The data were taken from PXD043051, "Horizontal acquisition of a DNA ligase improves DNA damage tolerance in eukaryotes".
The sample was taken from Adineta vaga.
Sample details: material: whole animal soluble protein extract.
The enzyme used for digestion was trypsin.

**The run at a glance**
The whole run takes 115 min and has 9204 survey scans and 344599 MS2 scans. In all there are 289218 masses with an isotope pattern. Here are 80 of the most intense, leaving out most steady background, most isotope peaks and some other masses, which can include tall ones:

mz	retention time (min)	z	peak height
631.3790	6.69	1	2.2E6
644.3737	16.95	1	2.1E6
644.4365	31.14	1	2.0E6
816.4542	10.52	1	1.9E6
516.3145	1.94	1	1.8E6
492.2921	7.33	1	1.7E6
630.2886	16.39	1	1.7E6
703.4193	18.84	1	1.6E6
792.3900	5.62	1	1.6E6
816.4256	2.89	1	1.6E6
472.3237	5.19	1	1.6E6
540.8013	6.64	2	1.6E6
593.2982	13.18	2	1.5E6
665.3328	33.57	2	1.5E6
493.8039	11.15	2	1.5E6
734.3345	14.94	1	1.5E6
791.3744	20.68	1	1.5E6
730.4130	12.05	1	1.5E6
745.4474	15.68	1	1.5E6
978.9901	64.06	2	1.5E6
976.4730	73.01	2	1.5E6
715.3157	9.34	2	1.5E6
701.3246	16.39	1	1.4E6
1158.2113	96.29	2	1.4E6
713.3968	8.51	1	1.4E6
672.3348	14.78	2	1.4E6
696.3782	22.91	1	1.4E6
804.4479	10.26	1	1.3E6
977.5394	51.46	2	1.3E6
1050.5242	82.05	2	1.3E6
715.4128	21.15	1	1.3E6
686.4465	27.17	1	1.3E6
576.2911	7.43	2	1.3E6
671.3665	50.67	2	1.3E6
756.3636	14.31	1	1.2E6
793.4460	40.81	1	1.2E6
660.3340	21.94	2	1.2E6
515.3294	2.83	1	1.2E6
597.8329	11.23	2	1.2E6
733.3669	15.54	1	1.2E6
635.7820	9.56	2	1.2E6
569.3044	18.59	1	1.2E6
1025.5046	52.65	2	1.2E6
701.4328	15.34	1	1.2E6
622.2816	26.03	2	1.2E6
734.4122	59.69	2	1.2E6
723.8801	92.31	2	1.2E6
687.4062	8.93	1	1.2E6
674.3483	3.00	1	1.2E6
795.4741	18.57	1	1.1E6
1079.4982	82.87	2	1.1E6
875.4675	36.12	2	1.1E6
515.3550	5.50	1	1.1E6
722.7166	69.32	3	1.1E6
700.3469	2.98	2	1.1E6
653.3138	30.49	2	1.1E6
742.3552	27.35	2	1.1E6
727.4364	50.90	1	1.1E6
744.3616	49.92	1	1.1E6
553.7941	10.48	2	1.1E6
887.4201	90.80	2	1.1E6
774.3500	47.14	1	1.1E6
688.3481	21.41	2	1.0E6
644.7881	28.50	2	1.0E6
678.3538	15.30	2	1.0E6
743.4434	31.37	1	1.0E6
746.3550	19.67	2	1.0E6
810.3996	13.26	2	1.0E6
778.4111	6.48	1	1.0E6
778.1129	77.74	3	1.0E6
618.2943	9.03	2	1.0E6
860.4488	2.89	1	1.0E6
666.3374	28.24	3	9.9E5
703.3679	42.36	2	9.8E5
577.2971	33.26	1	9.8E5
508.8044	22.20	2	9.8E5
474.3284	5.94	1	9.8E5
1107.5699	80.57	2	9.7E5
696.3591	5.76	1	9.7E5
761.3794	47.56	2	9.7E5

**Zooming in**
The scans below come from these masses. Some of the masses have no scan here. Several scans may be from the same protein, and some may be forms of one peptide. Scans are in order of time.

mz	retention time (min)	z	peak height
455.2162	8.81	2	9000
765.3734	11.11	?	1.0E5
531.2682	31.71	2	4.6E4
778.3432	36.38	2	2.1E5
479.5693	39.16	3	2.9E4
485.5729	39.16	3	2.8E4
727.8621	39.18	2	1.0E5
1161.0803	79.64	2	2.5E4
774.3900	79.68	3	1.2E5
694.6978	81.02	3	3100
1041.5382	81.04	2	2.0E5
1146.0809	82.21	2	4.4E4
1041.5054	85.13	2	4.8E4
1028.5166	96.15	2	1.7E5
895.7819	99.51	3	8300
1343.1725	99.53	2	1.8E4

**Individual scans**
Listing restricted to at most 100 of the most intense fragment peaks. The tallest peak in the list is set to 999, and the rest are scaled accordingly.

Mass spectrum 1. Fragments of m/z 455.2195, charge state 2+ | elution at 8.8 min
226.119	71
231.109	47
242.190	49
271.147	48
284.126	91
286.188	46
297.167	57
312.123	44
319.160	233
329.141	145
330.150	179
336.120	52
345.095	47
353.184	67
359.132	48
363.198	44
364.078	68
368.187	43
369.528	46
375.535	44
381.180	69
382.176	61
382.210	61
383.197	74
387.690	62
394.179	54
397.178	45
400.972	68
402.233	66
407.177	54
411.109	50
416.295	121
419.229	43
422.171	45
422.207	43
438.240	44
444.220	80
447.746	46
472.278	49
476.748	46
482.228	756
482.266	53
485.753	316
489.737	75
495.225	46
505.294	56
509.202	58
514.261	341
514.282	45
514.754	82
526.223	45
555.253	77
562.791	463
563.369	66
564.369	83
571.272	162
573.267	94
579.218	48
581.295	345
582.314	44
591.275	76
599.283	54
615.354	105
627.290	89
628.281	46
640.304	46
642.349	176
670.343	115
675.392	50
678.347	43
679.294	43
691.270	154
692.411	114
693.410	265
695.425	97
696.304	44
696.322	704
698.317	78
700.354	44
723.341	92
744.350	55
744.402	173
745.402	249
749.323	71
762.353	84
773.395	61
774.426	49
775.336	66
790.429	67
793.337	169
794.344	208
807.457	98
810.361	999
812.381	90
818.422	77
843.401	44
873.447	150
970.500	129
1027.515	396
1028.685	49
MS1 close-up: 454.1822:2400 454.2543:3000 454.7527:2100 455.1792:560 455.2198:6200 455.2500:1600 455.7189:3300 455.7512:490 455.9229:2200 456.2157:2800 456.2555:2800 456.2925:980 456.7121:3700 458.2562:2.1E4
Fragment matches: 312.123 b3-NH3 | 319.160 y3 | 329.141 b3 | 336.120 int. YGD | 397.178 y7-NH3++ | 482.228 y4 | 573.267 b5-H2O | 581.295 y5 | 591.275 b5 | 679.294 y6-NH3 | 696.322 y6 | 793.337 y7-NH3 | 810.361 y7
Interpretation: VNDVYGDK
Confidence: 99%
Other candidates: none

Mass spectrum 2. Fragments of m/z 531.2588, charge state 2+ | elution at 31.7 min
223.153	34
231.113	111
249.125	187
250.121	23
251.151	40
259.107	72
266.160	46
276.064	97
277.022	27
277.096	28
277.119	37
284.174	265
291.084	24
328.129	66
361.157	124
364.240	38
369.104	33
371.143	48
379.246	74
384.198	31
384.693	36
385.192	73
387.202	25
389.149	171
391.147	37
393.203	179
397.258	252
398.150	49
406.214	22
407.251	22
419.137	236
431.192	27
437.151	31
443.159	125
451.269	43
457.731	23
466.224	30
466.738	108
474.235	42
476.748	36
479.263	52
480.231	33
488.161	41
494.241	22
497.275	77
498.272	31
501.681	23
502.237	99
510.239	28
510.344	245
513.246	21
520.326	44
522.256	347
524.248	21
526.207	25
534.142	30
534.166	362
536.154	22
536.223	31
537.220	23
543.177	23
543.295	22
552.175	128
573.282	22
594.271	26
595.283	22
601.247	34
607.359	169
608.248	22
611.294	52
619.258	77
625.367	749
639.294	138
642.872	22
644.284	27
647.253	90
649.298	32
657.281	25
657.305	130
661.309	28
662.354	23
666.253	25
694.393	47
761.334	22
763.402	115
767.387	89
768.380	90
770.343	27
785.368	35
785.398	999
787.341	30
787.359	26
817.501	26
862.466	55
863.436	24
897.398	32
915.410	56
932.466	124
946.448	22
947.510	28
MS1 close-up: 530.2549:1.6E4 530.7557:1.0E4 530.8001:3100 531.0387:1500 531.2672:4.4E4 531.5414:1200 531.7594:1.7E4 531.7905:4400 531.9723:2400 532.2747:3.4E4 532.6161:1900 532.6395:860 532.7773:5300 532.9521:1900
Fragment matches: 249.125 a2 | 251.151 int. IH | 259.107 b2-H2O | 266.160 y2-H2O | 276.064 int. C[+57.0215]D | 277.119 b2 | 284.174 y2 | 379.246 y3-H2O | 384.198 y6-H2O++ | 384.693 y6-NH3++ | 389.149 int. C[+57.0215]DI | 393.203 y6++ | 397.258 y3 | 419.137 b3-H2O | 437.151 b3 | 457.731 y7-H2O++ | 466.738 y7++ | 479.263 int. DIIH | 502.237 int. C[+57.0215]DII | 510.344 y4 | 522.256 parent-H2O++ | 534.166 b4-H2O | 536.223 int. FC[+57.0215]DI | 552.175 b4 | 607.359 y5-H2O | 625.367 y5 | 647.253 b5-H2O | 767.387 y6-H2O | 768.380 y6-NH3 | 785.398 y6 | 897.398 b7-H2O | 915.410 b7 | 932.466 y7
Interpretation: EFC[+57.0215]DIIHK
Confidence: 99%
Other candidates: none

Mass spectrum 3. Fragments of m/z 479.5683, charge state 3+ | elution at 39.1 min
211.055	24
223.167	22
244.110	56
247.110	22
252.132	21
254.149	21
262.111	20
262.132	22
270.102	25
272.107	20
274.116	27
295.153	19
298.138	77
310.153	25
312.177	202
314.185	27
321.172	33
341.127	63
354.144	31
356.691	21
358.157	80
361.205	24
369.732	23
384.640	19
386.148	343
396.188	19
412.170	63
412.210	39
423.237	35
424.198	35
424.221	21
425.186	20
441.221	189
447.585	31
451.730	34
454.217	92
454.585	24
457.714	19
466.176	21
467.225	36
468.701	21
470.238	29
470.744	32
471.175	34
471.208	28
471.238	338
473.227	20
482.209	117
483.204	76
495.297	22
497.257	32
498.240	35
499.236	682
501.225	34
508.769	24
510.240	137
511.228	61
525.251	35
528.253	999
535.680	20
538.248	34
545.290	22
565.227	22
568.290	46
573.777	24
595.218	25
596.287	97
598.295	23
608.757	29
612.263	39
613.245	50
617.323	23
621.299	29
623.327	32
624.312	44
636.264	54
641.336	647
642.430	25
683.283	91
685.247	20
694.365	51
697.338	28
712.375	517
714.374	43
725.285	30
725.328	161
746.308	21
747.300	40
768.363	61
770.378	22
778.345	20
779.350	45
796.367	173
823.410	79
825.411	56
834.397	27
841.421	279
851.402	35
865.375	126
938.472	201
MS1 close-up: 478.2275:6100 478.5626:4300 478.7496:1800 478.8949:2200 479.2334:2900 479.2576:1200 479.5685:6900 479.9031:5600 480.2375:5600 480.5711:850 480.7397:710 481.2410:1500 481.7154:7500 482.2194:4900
Fragment matches: 244.110 a3 | 272.107 b3 | 295.153 y2-NH3 | 298.138 int. PEA | 312.177 y2 | 321.172 y5++ | 354.144 int. SEH | 356.691 y6++ | 358.157 a4 | 386.148 b4 | 412.210 y7-H2O++ | 424.198 y3-NH3 | 441.221 y3 | 467.225 int. LSEH | 471.238 a5 | 482.209 b5-NH3 | 499.236 b5 | 510.240 y4-H2O | 511.228 y4-NH3 | 528.253 y4 | 568.290 a6 | 596.287 b6 | 623.327 y5-H2O | 624.312 y5-NH3 | 641.336 y5 | 694.365 y6-H2O | 697.338 a7 | 712.375 y6 | 725.328 b7 | 796.367 b8 | 823.410 y7-H2O | 841.421 y7 | 938.472 y8
Interpretation: GT[-18.0106]MNIPEALSEHR
Confidence: 85%
Other candidates: none

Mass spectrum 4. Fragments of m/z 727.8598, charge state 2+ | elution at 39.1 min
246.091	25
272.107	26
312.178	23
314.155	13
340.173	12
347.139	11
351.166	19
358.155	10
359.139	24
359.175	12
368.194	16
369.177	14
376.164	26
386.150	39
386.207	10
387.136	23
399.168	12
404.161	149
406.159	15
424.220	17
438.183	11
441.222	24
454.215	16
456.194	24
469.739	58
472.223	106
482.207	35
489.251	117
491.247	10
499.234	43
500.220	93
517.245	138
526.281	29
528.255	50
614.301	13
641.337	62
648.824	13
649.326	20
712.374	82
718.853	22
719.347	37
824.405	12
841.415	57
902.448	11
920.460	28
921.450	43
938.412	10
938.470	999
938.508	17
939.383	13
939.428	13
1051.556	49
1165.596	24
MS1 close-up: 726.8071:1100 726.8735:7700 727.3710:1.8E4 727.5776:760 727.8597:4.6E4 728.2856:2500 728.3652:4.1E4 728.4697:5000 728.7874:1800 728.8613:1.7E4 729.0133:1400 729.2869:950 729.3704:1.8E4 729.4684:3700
Against scan 3, the neutral mass is about 18.02 Da heavier. The peaks in common include that scan's y2, y3, y4, y5, y6, y7 and y8. Shifted by that mass: that scan's b4 to 404.161, b5 to 517.245, b6 to 614.301.
Fragment matches: 246.091 int. MN | 272.107 b3-H2O | 312.178 y2 | 347.139 int. TMN | 359.175 int. MNI | 376.164 a4 | 386.150 b4-H2O | 387.136 b4-NH3 | 404.161 b4 | 441.222 y3 | 469.739 y8++ | 489.251 a5 | 499.234 b5-H2O | 500.220 b5-NH3 | 517.245 b5 | 526.281 y9++ | 528.255 y4 | 614.301 b6 | 641.337 y5 | 648.824 y11++ | 649.326 y11++ 13C | 712.374 y6 | 718.853 parent-H2O++ | 719.347 parent-NH3++ | 841.415 y7 | 920.460 y8-H2O | 921.450 y8-NH3 | 938.470 y8 | 1051.556 y9 | 1165.596 y10
Interpretation: GTMNIPEALSEHR
Confidence: 99%
Other candidates: none

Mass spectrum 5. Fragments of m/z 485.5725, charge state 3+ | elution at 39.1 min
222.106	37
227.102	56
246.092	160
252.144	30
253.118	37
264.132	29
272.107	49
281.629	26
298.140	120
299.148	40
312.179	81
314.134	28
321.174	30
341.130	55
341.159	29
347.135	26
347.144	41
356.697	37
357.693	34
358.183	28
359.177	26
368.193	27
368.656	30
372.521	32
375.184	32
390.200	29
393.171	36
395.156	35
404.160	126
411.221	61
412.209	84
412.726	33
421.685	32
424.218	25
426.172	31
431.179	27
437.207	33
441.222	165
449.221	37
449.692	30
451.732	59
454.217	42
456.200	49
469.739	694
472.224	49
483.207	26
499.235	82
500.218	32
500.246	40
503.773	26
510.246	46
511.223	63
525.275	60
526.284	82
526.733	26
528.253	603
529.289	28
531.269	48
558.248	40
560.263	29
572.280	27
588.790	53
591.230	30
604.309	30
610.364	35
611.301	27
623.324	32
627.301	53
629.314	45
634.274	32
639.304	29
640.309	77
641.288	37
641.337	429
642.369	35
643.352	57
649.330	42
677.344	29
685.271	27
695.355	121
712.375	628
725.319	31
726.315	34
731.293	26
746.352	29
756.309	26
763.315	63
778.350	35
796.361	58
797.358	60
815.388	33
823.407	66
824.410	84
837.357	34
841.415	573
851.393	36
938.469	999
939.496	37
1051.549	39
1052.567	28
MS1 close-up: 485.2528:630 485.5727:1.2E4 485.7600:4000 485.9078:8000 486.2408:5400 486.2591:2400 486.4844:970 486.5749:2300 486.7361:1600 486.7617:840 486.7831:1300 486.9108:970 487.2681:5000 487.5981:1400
The same neutral mass as scan 4, in a different charge state and at about the same time. Shared peaks include scan 4's y4, y5, y6, y7, y8, y8++, y9 and y9++.
Fragment matches: 227.102 int. PE | 246.092 int. MN | 272.107 b3-H2O | 298.140 int. PEA | 312.179 y2 | 321.174 y5++ | 359.177 int. MNI | 404.160 b4 | 411.221 int. IPEA | 412.209 y7-H2O++ | 441.222 y3 | 469.739 y8++ | 499.235 b5-H2O | 500.218 b5-NH3 | 510.246 y4-H2O | 511.223 y4-NH3 | 526.284 y9++ | 528.253 y4 | 623.324 y5-H2O | 627.301 int. PEALSE | 640.309 y11-NH3++ | 641.337 y5 | 695.355 y6-NH3 | 712.375 y6 | 726.315 b7-NH3 | 796.361 b8-H2O | 797.358 b8-NH3 | 823.407 y7-H2O | 841.415 y7 | 938.469 y8 | 1051.549 y9
Interpretation: GTMNIPEALSEHR
Confidence: 99%
Other candidates: none

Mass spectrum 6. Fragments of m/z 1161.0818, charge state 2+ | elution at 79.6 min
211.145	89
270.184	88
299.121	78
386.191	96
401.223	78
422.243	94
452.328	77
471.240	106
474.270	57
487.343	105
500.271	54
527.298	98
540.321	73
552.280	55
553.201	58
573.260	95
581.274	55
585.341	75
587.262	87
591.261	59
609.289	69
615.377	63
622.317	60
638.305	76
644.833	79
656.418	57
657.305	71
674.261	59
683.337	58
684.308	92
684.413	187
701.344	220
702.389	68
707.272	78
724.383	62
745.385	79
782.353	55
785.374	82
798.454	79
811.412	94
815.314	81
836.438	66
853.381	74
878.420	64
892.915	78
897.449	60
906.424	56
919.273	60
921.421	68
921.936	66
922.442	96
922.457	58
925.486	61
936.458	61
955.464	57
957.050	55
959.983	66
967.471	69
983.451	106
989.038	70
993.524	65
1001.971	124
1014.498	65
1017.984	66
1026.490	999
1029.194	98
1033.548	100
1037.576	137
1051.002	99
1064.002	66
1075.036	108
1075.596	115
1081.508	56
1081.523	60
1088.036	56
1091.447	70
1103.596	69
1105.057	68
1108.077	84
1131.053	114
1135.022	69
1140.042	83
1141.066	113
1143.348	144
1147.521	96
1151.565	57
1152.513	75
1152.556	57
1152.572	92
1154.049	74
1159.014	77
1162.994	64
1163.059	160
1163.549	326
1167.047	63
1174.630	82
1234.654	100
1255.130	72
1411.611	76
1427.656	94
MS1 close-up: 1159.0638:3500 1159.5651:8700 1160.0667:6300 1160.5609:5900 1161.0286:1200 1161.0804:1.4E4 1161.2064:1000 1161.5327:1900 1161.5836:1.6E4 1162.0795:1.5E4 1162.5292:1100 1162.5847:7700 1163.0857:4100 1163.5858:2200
Fragment matches: 270.184 b3 | 422.243 y3 | 622.317 y5 | 684.413 b7 | 782.353 y6 | 798.454 b9 | 853.381 y7 | 892.915 y16++ | 921.421 y17++ | 1014.498 b20++ | 1017.984 y19-NH3++ | 1026.490 y19++ | 1088.036 b21++ | 1103.596 b12 | 1147.521 y9 | 1152.572 parent-NH3++ | 1174.630 b13
Interpretation: LGVPLGFGGPHAAFFAC[+57.0215]AEQFK
Confidence: 99%
Other candidates: none

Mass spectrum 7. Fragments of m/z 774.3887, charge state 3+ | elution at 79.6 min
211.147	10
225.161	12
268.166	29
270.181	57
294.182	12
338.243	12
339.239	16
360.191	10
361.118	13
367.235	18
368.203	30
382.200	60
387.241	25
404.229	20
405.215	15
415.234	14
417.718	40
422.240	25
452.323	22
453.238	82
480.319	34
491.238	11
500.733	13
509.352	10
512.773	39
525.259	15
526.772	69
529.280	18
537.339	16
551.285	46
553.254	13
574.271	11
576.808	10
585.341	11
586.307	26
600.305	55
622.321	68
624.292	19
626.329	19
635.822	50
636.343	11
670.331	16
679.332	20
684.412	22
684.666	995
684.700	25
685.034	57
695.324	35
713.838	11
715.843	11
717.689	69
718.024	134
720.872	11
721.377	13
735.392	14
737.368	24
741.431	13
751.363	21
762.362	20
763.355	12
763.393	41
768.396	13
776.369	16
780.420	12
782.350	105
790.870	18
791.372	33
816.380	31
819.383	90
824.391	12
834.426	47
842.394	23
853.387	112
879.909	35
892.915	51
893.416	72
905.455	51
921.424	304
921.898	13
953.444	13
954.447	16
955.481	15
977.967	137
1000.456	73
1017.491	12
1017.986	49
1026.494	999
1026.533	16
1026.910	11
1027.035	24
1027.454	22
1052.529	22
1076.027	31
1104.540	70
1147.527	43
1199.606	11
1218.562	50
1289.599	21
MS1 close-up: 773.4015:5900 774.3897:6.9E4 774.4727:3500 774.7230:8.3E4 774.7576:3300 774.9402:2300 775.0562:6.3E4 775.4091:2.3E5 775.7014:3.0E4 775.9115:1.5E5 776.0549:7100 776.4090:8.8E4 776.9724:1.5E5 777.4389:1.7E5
The same neutral mass as scan 6, in a different charge state and at about the same time. Recurring here: that scan's y3, y5, y6, y7, y9, y16++, y17++ and y19++.
Fragment matches: 211.147 int. PL | 268.166 int. PLG | 270.181 b3 | 294.182 y2 | 339.239 a4 | 361.118 int. C[+57.0215]AE | 367.235 b4 | 404.229 y3-H2O | 405.215 y3-NH3 | 415.234 int. PLGF | 422.240 y3 | 452.323 a5 | 480.319 b5 | 500.733 y8++ | 529.280 int. PLGFGG | 537.339 b6 | 551.285 y4 | 574.271 y9++ | 622.321 y5 | 684.412 b7 | 684.666 y19+++ | 713.838 y12++ | 717.689 y20+++ | 718.024 y20+++ 13C | 741.431 b8 | 762.362 y13++ | 782.350 y6 | 790.870 y14++ | 791.372 y14++ 13C | 819.383 y15++ | 853.387 y7 | 892.915 y16++ | 893.416 y16++ 13C | 921.424 y17++ | 977.967 y18++ | 1000.456 y8 | 1017.491 y19-H2O++ | 1017.986 y19-NH3++ | 1026.494 y19++ | 1076.027 y20++ | 1104.540 y21++ | 1147.527 y9 | 1218.562 y10 | 1289.599 y11
Interpretation: LGVPLGFGGPHAAFFAC[+57.0215]AEQFK
Confidence: 99%
Other candidates: none

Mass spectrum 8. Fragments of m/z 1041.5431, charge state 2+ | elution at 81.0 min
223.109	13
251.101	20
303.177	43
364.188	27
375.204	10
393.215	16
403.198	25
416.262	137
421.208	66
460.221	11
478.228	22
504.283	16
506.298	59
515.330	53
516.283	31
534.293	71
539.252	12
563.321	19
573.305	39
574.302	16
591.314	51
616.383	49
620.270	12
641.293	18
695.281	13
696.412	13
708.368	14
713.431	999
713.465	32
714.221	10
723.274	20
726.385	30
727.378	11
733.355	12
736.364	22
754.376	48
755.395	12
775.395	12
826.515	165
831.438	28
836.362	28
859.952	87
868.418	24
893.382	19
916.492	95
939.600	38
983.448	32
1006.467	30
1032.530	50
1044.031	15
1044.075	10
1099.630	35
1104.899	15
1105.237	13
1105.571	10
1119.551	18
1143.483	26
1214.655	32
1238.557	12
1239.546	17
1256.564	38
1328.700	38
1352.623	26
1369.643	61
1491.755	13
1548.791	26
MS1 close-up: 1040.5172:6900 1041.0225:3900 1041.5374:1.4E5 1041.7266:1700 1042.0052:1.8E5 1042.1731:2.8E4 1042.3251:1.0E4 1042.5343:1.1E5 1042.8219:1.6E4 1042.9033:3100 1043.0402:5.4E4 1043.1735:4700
Fragment matches: 223.109 a2 | 251.101 b2 | 303.177 y2 | 364.188 b3 | 393.215 a4 | 403.198 b4-H2O | 416.262 y3 | 421.208 b4 | 506.298 a5 | 515.330 y4 | 516.283 b5-H2O | 534.293 b5 | 563.321 a6 | 573.305 b6-H2O | 591.314 b6 | 616.383 y5 | 713.431 y6 | 726.385 a7 | 736.364 b7-H2O | 754.376 b7 | 826.515 y7 | 831.438 y14++ | 859.952 y15++ | 868.418 b8 | 916.492 y16++ | 939.600 y8 | 983.448 b9 | 1032.530 parent-H2O++ | 1099.630 y9 | 1143.483 b10 | 1214.655 y10 | 1238.557 b11-H2O | 1239.546 b11-NH3 | 1256.564 b11 | 1328.700 y11 | 1352.623 b12-NH3 | 1369.643 b12 | 1491.755 y12 | 1548.791 y13
Interpretation: SYIGLGYNDC[+57.0215]IIPTVIQR
Confidence: 99%
Other candidates: none

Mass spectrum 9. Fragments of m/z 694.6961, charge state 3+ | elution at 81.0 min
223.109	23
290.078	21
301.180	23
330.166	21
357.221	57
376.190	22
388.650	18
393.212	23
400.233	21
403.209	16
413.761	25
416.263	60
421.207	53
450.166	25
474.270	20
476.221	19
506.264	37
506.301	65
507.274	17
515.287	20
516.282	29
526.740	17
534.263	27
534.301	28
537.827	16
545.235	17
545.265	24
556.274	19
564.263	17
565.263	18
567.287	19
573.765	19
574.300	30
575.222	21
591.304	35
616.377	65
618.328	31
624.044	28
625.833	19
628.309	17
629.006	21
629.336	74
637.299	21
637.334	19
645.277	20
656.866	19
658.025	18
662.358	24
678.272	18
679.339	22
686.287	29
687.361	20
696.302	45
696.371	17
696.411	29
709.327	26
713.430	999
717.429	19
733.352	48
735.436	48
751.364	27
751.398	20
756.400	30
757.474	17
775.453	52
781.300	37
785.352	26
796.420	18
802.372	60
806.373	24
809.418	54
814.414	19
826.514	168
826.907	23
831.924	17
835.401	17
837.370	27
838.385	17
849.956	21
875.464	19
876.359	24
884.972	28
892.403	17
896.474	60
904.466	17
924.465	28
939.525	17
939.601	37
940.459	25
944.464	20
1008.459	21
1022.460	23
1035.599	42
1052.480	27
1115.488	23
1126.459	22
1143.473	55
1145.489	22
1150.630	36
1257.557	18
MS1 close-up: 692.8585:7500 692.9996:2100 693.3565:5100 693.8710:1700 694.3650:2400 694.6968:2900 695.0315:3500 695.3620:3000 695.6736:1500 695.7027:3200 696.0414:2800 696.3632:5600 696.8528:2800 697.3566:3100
The same neutral mass as scan 8, in a different charge state and at about the same time. Recurring here: scan 8's b5, b6, b10, y3, y5, y6, y7 and y8.
Fragment matches: 223.109 a2 | 357.221 y6++ | 393.212 a4 | 413.761 y7++ | 416.263 y3 | 421.207 b4 | 506.301 a5 | 516.282 b5-H2O | 534.301 b5 | 591.304 b6 | 616.377 y5 | 696.411 y6-NH3 | 713.430 y6 | 826.514 y7 | 939.601 y8 | 1115.488 a10 | 1126.459 b10-NH3 | 1143.473 b10
Interpretation: SYIGLGYNDC[+57.0215]IIPTVIQR
Confidence: 90%
Other candidates: none

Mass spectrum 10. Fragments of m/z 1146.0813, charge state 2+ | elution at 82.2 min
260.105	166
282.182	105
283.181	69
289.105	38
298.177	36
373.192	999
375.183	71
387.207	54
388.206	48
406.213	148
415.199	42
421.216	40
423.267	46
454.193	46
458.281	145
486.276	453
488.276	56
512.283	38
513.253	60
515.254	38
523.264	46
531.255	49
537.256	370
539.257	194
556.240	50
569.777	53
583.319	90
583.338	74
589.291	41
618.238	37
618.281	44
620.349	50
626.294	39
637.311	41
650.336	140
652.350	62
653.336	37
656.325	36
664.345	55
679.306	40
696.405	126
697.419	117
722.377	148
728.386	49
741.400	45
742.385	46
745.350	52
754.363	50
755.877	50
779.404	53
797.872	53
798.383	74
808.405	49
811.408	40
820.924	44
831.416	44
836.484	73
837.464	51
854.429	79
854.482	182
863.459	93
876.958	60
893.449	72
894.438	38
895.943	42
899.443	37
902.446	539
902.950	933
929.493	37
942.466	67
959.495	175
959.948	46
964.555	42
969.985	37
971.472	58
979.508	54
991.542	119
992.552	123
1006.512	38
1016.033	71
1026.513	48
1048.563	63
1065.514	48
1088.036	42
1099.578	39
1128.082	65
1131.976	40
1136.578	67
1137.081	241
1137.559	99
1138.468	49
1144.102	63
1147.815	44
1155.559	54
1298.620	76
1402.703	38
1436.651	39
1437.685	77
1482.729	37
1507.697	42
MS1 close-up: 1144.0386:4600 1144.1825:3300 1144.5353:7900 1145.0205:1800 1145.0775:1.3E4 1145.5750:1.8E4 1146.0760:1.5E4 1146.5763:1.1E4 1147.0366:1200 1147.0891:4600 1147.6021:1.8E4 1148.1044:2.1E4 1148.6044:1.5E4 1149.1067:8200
Fragment matches: 387.207 b3 | 406.213 y4 | 537.256 y5 | 650.336 y6 | 742.385 b14++ | 745.350 y15-NH3++ | 808.405 y8 | 969.985 b19-H2O++ | 1026.513 y10 | 1137.081 parent-H2O++ | 1137.559 parent-NH3++ | 1298.620 y13
Interpretation: IC[+57.0215]LIPTSAHGTNFASAIMAGMK
Confidence: 90%
Other candidates: none

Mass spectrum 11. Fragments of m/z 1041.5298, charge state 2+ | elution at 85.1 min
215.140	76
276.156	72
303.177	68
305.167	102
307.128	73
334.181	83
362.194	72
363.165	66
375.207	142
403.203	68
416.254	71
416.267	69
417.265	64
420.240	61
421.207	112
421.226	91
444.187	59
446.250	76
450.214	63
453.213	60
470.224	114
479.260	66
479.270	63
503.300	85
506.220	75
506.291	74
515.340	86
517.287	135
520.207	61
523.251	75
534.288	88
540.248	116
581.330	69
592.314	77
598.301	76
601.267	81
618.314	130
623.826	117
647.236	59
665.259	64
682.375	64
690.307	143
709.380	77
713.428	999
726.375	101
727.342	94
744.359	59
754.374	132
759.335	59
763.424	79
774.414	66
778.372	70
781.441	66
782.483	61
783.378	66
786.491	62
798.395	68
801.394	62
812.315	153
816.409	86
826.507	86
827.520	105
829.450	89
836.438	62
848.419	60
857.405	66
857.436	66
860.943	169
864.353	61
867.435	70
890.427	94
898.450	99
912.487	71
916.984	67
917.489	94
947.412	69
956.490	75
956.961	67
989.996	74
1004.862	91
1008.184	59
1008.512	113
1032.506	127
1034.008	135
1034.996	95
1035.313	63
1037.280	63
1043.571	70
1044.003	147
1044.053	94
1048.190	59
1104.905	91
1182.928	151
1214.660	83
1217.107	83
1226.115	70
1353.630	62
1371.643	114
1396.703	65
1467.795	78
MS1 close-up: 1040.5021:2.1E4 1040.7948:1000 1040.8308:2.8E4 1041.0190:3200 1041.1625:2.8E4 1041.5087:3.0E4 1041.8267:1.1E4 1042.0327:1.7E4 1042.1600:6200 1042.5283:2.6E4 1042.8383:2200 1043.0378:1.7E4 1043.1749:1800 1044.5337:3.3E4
Same neutral mass as scan 9, in a different charge state, but 4 min later. The peaks in common include scan 9's b4, b5, y3, y6 and y7.
Fragment matches: 303.177 y2 | 403.203 b4-H2O | 416.267 y3 | 421.207 b4 | 515.340 y4 | 534.288 b5 | 713.428 y6 | 726.375 a7 | 754.374 b7 | 826.507 y7 | 1214.660 y10
Interpretation: SYIGLGYNDC[+57.0215]IIPTVIQR
Confidence: 90%
Other candidates: none

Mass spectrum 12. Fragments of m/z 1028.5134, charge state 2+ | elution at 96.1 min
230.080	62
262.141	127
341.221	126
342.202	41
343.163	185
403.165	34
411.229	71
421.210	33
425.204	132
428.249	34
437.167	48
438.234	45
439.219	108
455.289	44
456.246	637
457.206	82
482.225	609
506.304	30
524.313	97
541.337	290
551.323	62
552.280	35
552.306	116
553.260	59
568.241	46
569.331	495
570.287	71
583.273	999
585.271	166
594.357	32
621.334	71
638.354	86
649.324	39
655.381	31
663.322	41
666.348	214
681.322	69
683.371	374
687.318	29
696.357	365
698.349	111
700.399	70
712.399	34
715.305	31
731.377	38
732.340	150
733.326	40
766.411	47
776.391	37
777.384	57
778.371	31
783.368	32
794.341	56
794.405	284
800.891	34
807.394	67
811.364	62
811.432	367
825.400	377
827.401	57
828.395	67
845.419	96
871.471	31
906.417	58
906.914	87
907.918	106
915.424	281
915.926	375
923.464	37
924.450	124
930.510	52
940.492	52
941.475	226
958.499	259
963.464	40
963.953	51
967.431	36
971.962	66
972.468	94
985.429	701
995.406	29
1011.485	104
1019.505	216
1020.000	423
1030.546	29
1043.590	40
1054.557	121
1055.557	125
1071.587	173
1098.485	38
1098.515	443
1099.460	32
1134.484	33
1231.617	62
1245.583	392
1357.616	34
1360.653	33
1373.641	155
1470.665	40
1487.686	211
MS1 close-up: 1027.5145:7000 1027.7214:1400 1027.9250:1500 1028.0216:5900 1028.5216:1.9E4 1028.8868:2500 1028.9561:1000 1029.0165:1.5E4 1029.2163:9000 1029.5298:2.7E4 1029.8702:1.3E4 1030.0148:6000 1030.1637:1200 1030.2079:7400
Fragment matches: 230.080 int. ND | 262.141 y2 | 341.221 b3 | 343.163 int. LND | 403.165 int. LC[+57.0215]E | 425.204 y3 | 428.249 a4 | 437.167 int. TGYD | 438.234 b4-H2O | 439.219 b4-NH3 | 456.246 b4 | 457.206 int. NDLN | 482.225 y4 | 541.337 a5 | 551.323 b5-H2O | 552.306 b5-NH3 | 569.331 b5 | 583.273 y5 | 655.381 a6 | 666.348 b6-NH3 | 683.371 b6 | 696.357 y6 | 794.405 b7-NH3 | 800.891 y13++ | 807.394 y7-H2O | 811.432 b7 | 825.400 y7 | 906.417 y15-H2O++ | 906.914 y15-NH3++ | 915.424 y15++ | 915.926 y15++ 13C | 930.510 a8 | 940.492 b8-H2O | 941.475 b8-NH3 | 958.499 b8 | 971.962 y16++ | 972.468 y16++ 13C | 985.429 y8 | 1019.505 parent-H2O++ | 1020.000 parent-NH3++ | 1043.590 a9 | 1054.557 b9-NH3 | 1055.557 b9-NH3 13C | 1071.587 b9 | 1098.515 y9 | 1231.617 b10 | 1245.583 y10 | 1360.653 b11 | 1373.641 y11 | 1470.665 y12-NH3 | 1487.686 y12
Interpretation: LLNDLNQFLC[+57.0215]EITGYDK
Confidence: 99%
Other candidates: none

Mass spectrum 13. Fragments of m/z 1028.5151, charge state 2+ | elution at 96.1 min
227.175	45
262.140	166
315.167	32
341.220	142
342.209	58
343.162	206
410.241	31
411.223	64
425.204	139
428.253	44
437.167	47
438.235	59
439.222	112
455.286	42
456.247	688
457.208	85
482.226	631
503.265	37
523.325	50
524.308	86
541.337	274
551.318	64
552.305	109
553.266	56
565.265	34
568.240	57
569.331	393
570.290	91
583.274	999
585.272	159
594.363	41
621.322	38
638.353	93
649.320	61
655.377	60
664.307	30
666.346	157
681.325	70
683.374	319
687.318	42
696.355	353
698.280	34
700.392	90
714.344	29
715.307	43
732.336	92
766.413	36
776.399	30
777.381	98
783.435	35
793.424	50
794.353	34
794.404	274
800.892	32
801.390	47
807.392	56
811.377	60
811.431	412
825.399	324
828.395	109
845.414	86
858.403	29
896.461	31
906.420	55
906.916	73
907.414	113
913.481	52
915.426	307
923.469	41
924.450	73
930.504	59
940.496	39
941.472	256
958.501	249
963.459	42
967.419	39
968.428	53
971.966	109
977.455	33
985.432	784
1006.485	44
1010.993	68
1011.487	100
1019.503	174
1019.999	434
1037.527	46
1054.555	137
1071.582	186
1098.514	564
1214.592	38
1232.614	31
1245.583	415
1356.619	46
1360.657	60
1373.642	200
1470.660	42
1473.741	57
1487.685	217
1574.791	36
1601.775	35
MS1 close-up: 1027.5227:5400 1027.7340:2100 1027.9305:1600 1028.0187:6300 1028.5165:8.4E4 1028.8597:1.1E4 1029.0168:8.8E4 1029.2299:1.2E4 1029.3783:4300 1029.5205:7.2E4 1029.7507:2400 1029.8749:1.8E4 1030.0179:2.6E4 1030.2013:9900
Same precursor as scan 12 and at about the same time. The peaks in common include that scan's y8, y9, y10, y11, y12, y13++, y15++ and y16++.
Fragment matches: 227.175 b2 | 262.140 y2 | 341.220 b3 | 343.162 int. LND | 425.204 y3 | 428.253 a4 | 437.167 int. TGYD | 438.235 b4-H2O | 439.222 b4-NH3 | 456.247 b4 | 457.208 int. NDLN | 482.226 y4 | 503.265 int. LNQF | 541.337 a5 | 551.318 b5-H2O | 552.305 b5-NH3 | 565.265 y5-H2O | 569.331 b5 | 583.274 y5 | 655.377 a6 | 666.346 b6-NH3 | 683.374 b6 | 687.318 y11++ | 696.355 y6 | 783.435 a7 | 793.424 b7-H2O | 794.404 b7-NH3 | 800.892 y13++ | 801.390 y13++ 13C | 807.392 y7-H2O | 811.431 b7 | 825.399 y7 | 858.403 y14++ | 906.420 y15-H2O++ | 906.916 y15-NH3++ | 907.414 y15-NH3++ 13C | 915.426 y15++ | 930.504 a8 | 940.496 b8-H2O | 941.472 b8-NH3 | 958.501 b8 | 963.459 y16-NH3++ | 967.419 y8-H2O | 971.966 y16++ | 985.432 y8 | 1019.503 parent-H2O++ | 1019.999 parent-NH3++ | 1054.555 b9-NH3 | 1071.582 b9 | 1098.514 y9 | 1214.592 b10-NH3 | 1245.583 y10 | 1356.619 y11-NH3 | 1360.657 b11 | 1373.642 y11 | 1470.660 y12-NH3 | 1473.741 b12 | 1487.685 y12 | 1574.791 b13
Interpretation: LLNDLNQFLC[+57.0215]EITGYDK
Confidence: 99%
Other candidates: none

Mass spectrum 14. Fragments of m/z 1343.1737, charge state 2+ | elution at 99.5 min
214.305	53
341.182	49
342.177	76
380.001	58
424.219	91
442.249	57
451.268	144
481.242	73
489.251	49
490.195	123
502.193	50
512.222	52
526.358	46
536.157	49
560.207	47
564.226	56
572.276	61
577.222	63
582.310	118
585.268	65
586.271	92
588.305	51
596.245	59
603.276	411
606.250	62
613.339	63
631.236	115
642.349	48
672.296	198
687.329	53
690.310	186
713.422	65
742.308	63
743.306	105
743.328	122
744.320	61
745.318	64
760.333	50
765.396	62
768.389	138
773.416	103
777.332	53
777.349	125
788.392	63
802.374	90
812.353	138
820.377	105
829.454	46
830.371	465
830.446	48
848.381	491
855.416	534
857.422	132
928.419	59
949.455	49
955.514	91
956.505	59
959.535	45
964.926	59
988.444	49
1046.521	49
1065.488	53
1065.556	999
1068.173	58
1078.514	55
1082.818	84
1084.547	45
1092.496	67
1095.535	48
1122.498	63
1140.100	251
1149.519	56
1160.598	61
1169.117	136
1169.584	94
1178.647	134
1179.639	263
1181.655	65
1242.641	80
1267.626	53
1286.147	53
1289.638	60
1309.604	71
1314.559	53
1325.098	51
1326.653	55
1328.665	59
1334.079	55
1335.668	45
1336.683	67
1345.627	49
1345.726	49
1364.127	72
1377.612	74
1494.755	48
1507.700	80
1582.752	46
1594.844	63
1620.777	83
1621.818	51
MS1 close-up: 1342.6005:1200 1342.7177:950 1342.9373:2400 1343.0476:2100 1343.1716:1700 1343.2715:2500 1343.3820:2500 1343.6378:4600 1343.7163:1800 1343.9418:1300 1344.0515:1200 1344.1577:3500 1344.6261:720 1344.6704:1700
Fragment matches: 341.182 int. GPVS | 451.268 y3 | 582.310 y4 | 585.268 b6-H2O | 603.276 b6 | 672.296 b7-H2O | 690.310 b7 | 768.389 y5 | 777.349 b8 | 830.371 b9-H2O | 848.381 b9 | 855.416 y6 | 1065.556 y8 | 1092.496 b11 | 1140.100 y21++ | 1149.519 b12 | 1178.647 y9 | 1507.700 b16 | 1620.777 b17
Interpretation: DSFGPVSSAPFGSASILPISWMYIR
Confidence: 99%
Other candidates: none

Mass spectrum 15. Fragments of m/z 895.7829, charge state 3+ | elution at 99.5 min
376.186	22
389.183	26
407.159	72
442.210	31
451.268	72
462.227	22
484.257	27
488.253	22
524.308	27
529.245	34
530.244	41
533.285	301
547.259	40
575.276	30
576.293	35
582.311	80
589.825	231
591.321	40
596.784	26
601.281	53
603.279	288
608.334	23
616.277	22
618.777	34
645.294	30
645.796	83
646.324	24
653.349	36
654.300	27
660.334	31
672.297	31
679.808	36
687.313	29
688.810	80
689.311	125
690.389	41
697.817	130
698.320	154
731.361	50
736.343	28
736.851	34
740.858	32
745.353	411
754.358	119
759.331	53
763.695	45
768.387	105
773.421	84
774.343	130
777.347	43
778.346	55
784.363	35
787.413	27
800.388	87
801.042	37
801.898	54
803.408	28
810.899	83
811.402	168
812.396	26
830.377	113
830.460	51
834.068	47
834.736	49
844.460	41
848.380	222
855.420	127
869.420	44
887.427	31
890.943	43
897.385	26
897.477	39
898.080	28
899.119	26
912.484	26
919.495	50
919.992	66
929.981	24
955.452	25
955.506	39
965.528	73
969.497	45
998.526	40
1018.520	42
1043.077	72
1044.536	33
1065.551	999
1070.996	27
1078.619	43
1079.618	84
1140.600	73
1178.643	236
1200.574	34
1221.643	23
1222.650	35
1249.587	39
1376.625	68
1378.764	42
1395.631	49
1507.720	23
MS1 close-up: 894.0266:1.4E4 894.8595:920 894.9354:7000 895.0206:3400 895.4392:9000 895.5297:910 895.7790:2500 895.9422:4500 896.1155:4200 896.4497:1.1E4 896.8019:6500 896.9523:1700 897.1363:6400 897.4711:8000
The same neutral mass as scan 14, in a different charge state and at about the same time. Recurring here: that scan's b9, b16, y3, y4, y5, y6, y8 and y9.
Fragment matches: 376.186 y5-NH3++ | 389.183 int. SFGP | 407.159 b4 | 451.268 y3 | 484.257 int. PISW | 533.285 y8++ | 582.311 y4 | 589.825 y9++ | 603.279 b6 | 672.297 b7-H2O | 759.331 b8-H2O | 768.387 y5 | 777.347 b8 | 830.377 b9-H2O | 848.380 b9 | 855.420 y6 | 919.495 y16++ | 919.992 y16++ 13C | 998.526 y18++ | 1065.551 y8 | 1178.643 y9 | 1376.625 b15-H2O | 1378.764 y11 | 1507.720 b16
Interpretation: DSFGPVSSAPFGSASILPISWMYIR
Confidence: 99%
Other candidates: none

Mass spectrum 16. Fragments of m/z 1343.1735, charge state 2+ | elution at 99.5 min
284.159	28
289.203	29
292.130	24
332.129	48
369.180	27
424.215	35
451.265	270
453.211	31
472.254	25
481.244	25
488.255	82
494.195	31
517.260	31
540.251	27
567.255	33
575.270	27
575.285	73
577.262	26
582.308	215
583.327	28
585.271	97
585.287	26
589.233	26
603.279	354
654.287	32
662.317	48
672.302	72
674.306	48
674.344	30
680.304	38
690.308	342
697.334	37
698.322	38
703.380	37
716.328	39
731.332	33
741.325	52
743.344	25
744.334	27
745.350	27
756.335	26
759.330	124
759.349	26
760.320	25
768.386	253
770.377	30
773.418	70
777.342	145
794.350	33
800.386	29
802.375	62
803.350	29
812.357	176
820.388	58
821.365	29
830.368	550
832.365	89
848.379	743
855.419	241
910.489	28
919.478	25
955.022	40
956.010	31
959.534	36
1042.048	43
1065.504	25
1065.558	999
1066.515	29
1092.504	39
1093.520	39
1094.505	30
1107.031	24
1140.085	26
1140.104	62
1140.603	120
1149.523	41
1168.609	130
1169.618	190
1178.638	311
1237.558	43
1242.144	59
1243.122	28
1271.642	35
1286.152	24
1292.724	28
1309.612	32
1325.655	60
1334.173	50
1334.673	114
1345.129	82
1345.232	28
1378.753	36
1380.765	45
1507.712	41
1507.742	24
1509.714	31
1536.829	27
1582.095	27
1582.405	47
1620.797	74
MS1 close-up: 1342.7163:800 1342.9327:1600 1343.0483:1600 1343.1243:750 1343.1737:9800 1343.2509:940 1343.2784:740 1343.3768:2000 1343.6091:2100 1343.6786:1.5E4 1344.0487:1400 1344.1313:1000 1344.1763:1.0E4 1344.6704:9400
The same precursor as scan 14 and at about the same time. Shared peaks include scan 14's b17, y3, y4, y5, y6, y8, y9 and y21++.
Fragment matches: 284.159 int. PVS | 292.130 int. SFG | 332.129 b3-H2O | 451.265 y3 | 575.285 a6 | 582.308 y4 | 585.271 b6-H2O | 603.279 b6 | 662.317 a7 | 672.302 b7-H2O | 690.308 b7 | 759.330 b8-H2O | 768.386 y5 | 777.342 b8 | 820.388 a9 | 830.368 b9-H2O | 848.379 b9 | 855.419 y6 | 910.489 y16-H2O++ | 919.478 y16++ | 1042.048 y19++ | 1065.558 y8 | 1092.504 b11 | 1140.104 y21++ | 1140.603 y21++ 13C | 1149.523 b12 | 1168.609 y22++ | 1178.638 y9 | 1242.144 y23++ | 1334.173 parent-H2O++ | 1334.673 parent-NH3++ | 1378.753 y11 | 1507.712 b16 | 1536.829 y13 | 1620.797 b17
Interpretation: DSFGPVSSAPFGSASILPISWMYIR
Confidence: 99%
Other candidates: none

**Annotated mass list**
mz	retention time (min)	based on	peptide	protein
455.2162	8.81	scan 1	VNDVYGDK	a variant or close relative of Histone-lysine N-methyltransferase, H3 lysine-79 specific (A0A813X2P3)
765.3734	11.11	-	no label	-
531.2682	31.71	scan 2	EFC[+57.0215]DIIHK	a variant or close relative of Histone-lysine N-methyltransferase, H3 lysine-79 specific (A0A813X2P3)
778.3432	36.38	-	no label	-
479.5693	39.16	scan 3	GT[-18.0106]MNIPEALSEHR	a variant or close relative of Histone-lysine N-methyltransferase, H3 lysine-79 specific (A0A813X2P3)
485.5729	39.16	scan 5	GTMNIPEALSEHR	a variant or close relative of Histone-lysine N-methyltransferase, H3 lysine-79 specific (A0A813X2P3)
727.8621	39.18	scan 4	GTMNIPEALSEHR	a variant or close relative of Histone-lysine N-methyltransferase, H3 lysine-79 specific (A0A813X2P3)
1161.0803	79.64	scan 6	LGVPLGFGGPHAAFFAC[+57.0215]AEQFK	a variant or close relative of Histone-lysine N-methyltransferase, H3 lysine-79 specific (A0A813X2P3)
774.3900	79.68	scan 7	LGVPLGFGGPHAAFFAC[+57.0215]AEQFK	a variant or close relative of Histone-lysine N-methyltransferase, H3 lysine-79 specific (A0A813X2P3)
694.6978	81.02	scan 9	SYIGLGYNDC[+57.0215]IIPTVIQR	a variant or close relative of Histone-lysine N-methyltransferase, H3 lysine-79 specific (A0A813X2P3)
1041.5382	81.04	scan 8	SYIGLGYNDC[+57.0215]IIPTVIQR	a variant or close relative of Histone-lysine N-methyltransferase, H3 lysine-79 specific (A0A813X2P3)
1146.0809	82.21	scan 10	IC[+57.0215]LIPTSAHGTNFASAIMAGMK	a variant or close relative of Histone-lysine N-methyltransferase, H3 lysine-79 specific (A0A813X2P3)
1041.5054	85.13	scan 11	SYIGLGYNDC[+57.0215]IIPTVIQR	a variant or close relative of Histone-lysine N-methyltransferase, H3 lysine-79 specific (A0A813X2P3)
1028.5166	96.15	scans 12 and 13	LLNDLNQFLC[+57.0215]EITGYDK	a variant or close relative of Histone-lysine N-methyltransferase, H3 lysine-79 specific (A0A813X2P3)
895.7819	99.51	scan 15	DSFGPVSSAPFGSASILPISWMYIR	a variant or close relative of Histone-lysine N-methyltransferase, H3 lysine-79 specific (A0A813X2P3)
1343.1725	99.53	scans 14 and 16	DSFGPVSSAPFGSASILPISWMYIR	a variant or close relative of Histone-lysine N-methyltransferase, H3 lysine-79 specific (A0A813X2P3)

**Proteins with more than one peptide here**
- Scans 1, 2, 3, 4, 5, 6, 7, 8, 9, 10, 11, 12, 13, 14, 15 and 16: 8 peptides of Histone-lysine N-methyltransferase, H3 lysine-79 specific (EDS130_LOCUS8222, A0A813X2P3, Adineta ricciae) or of its close relatives.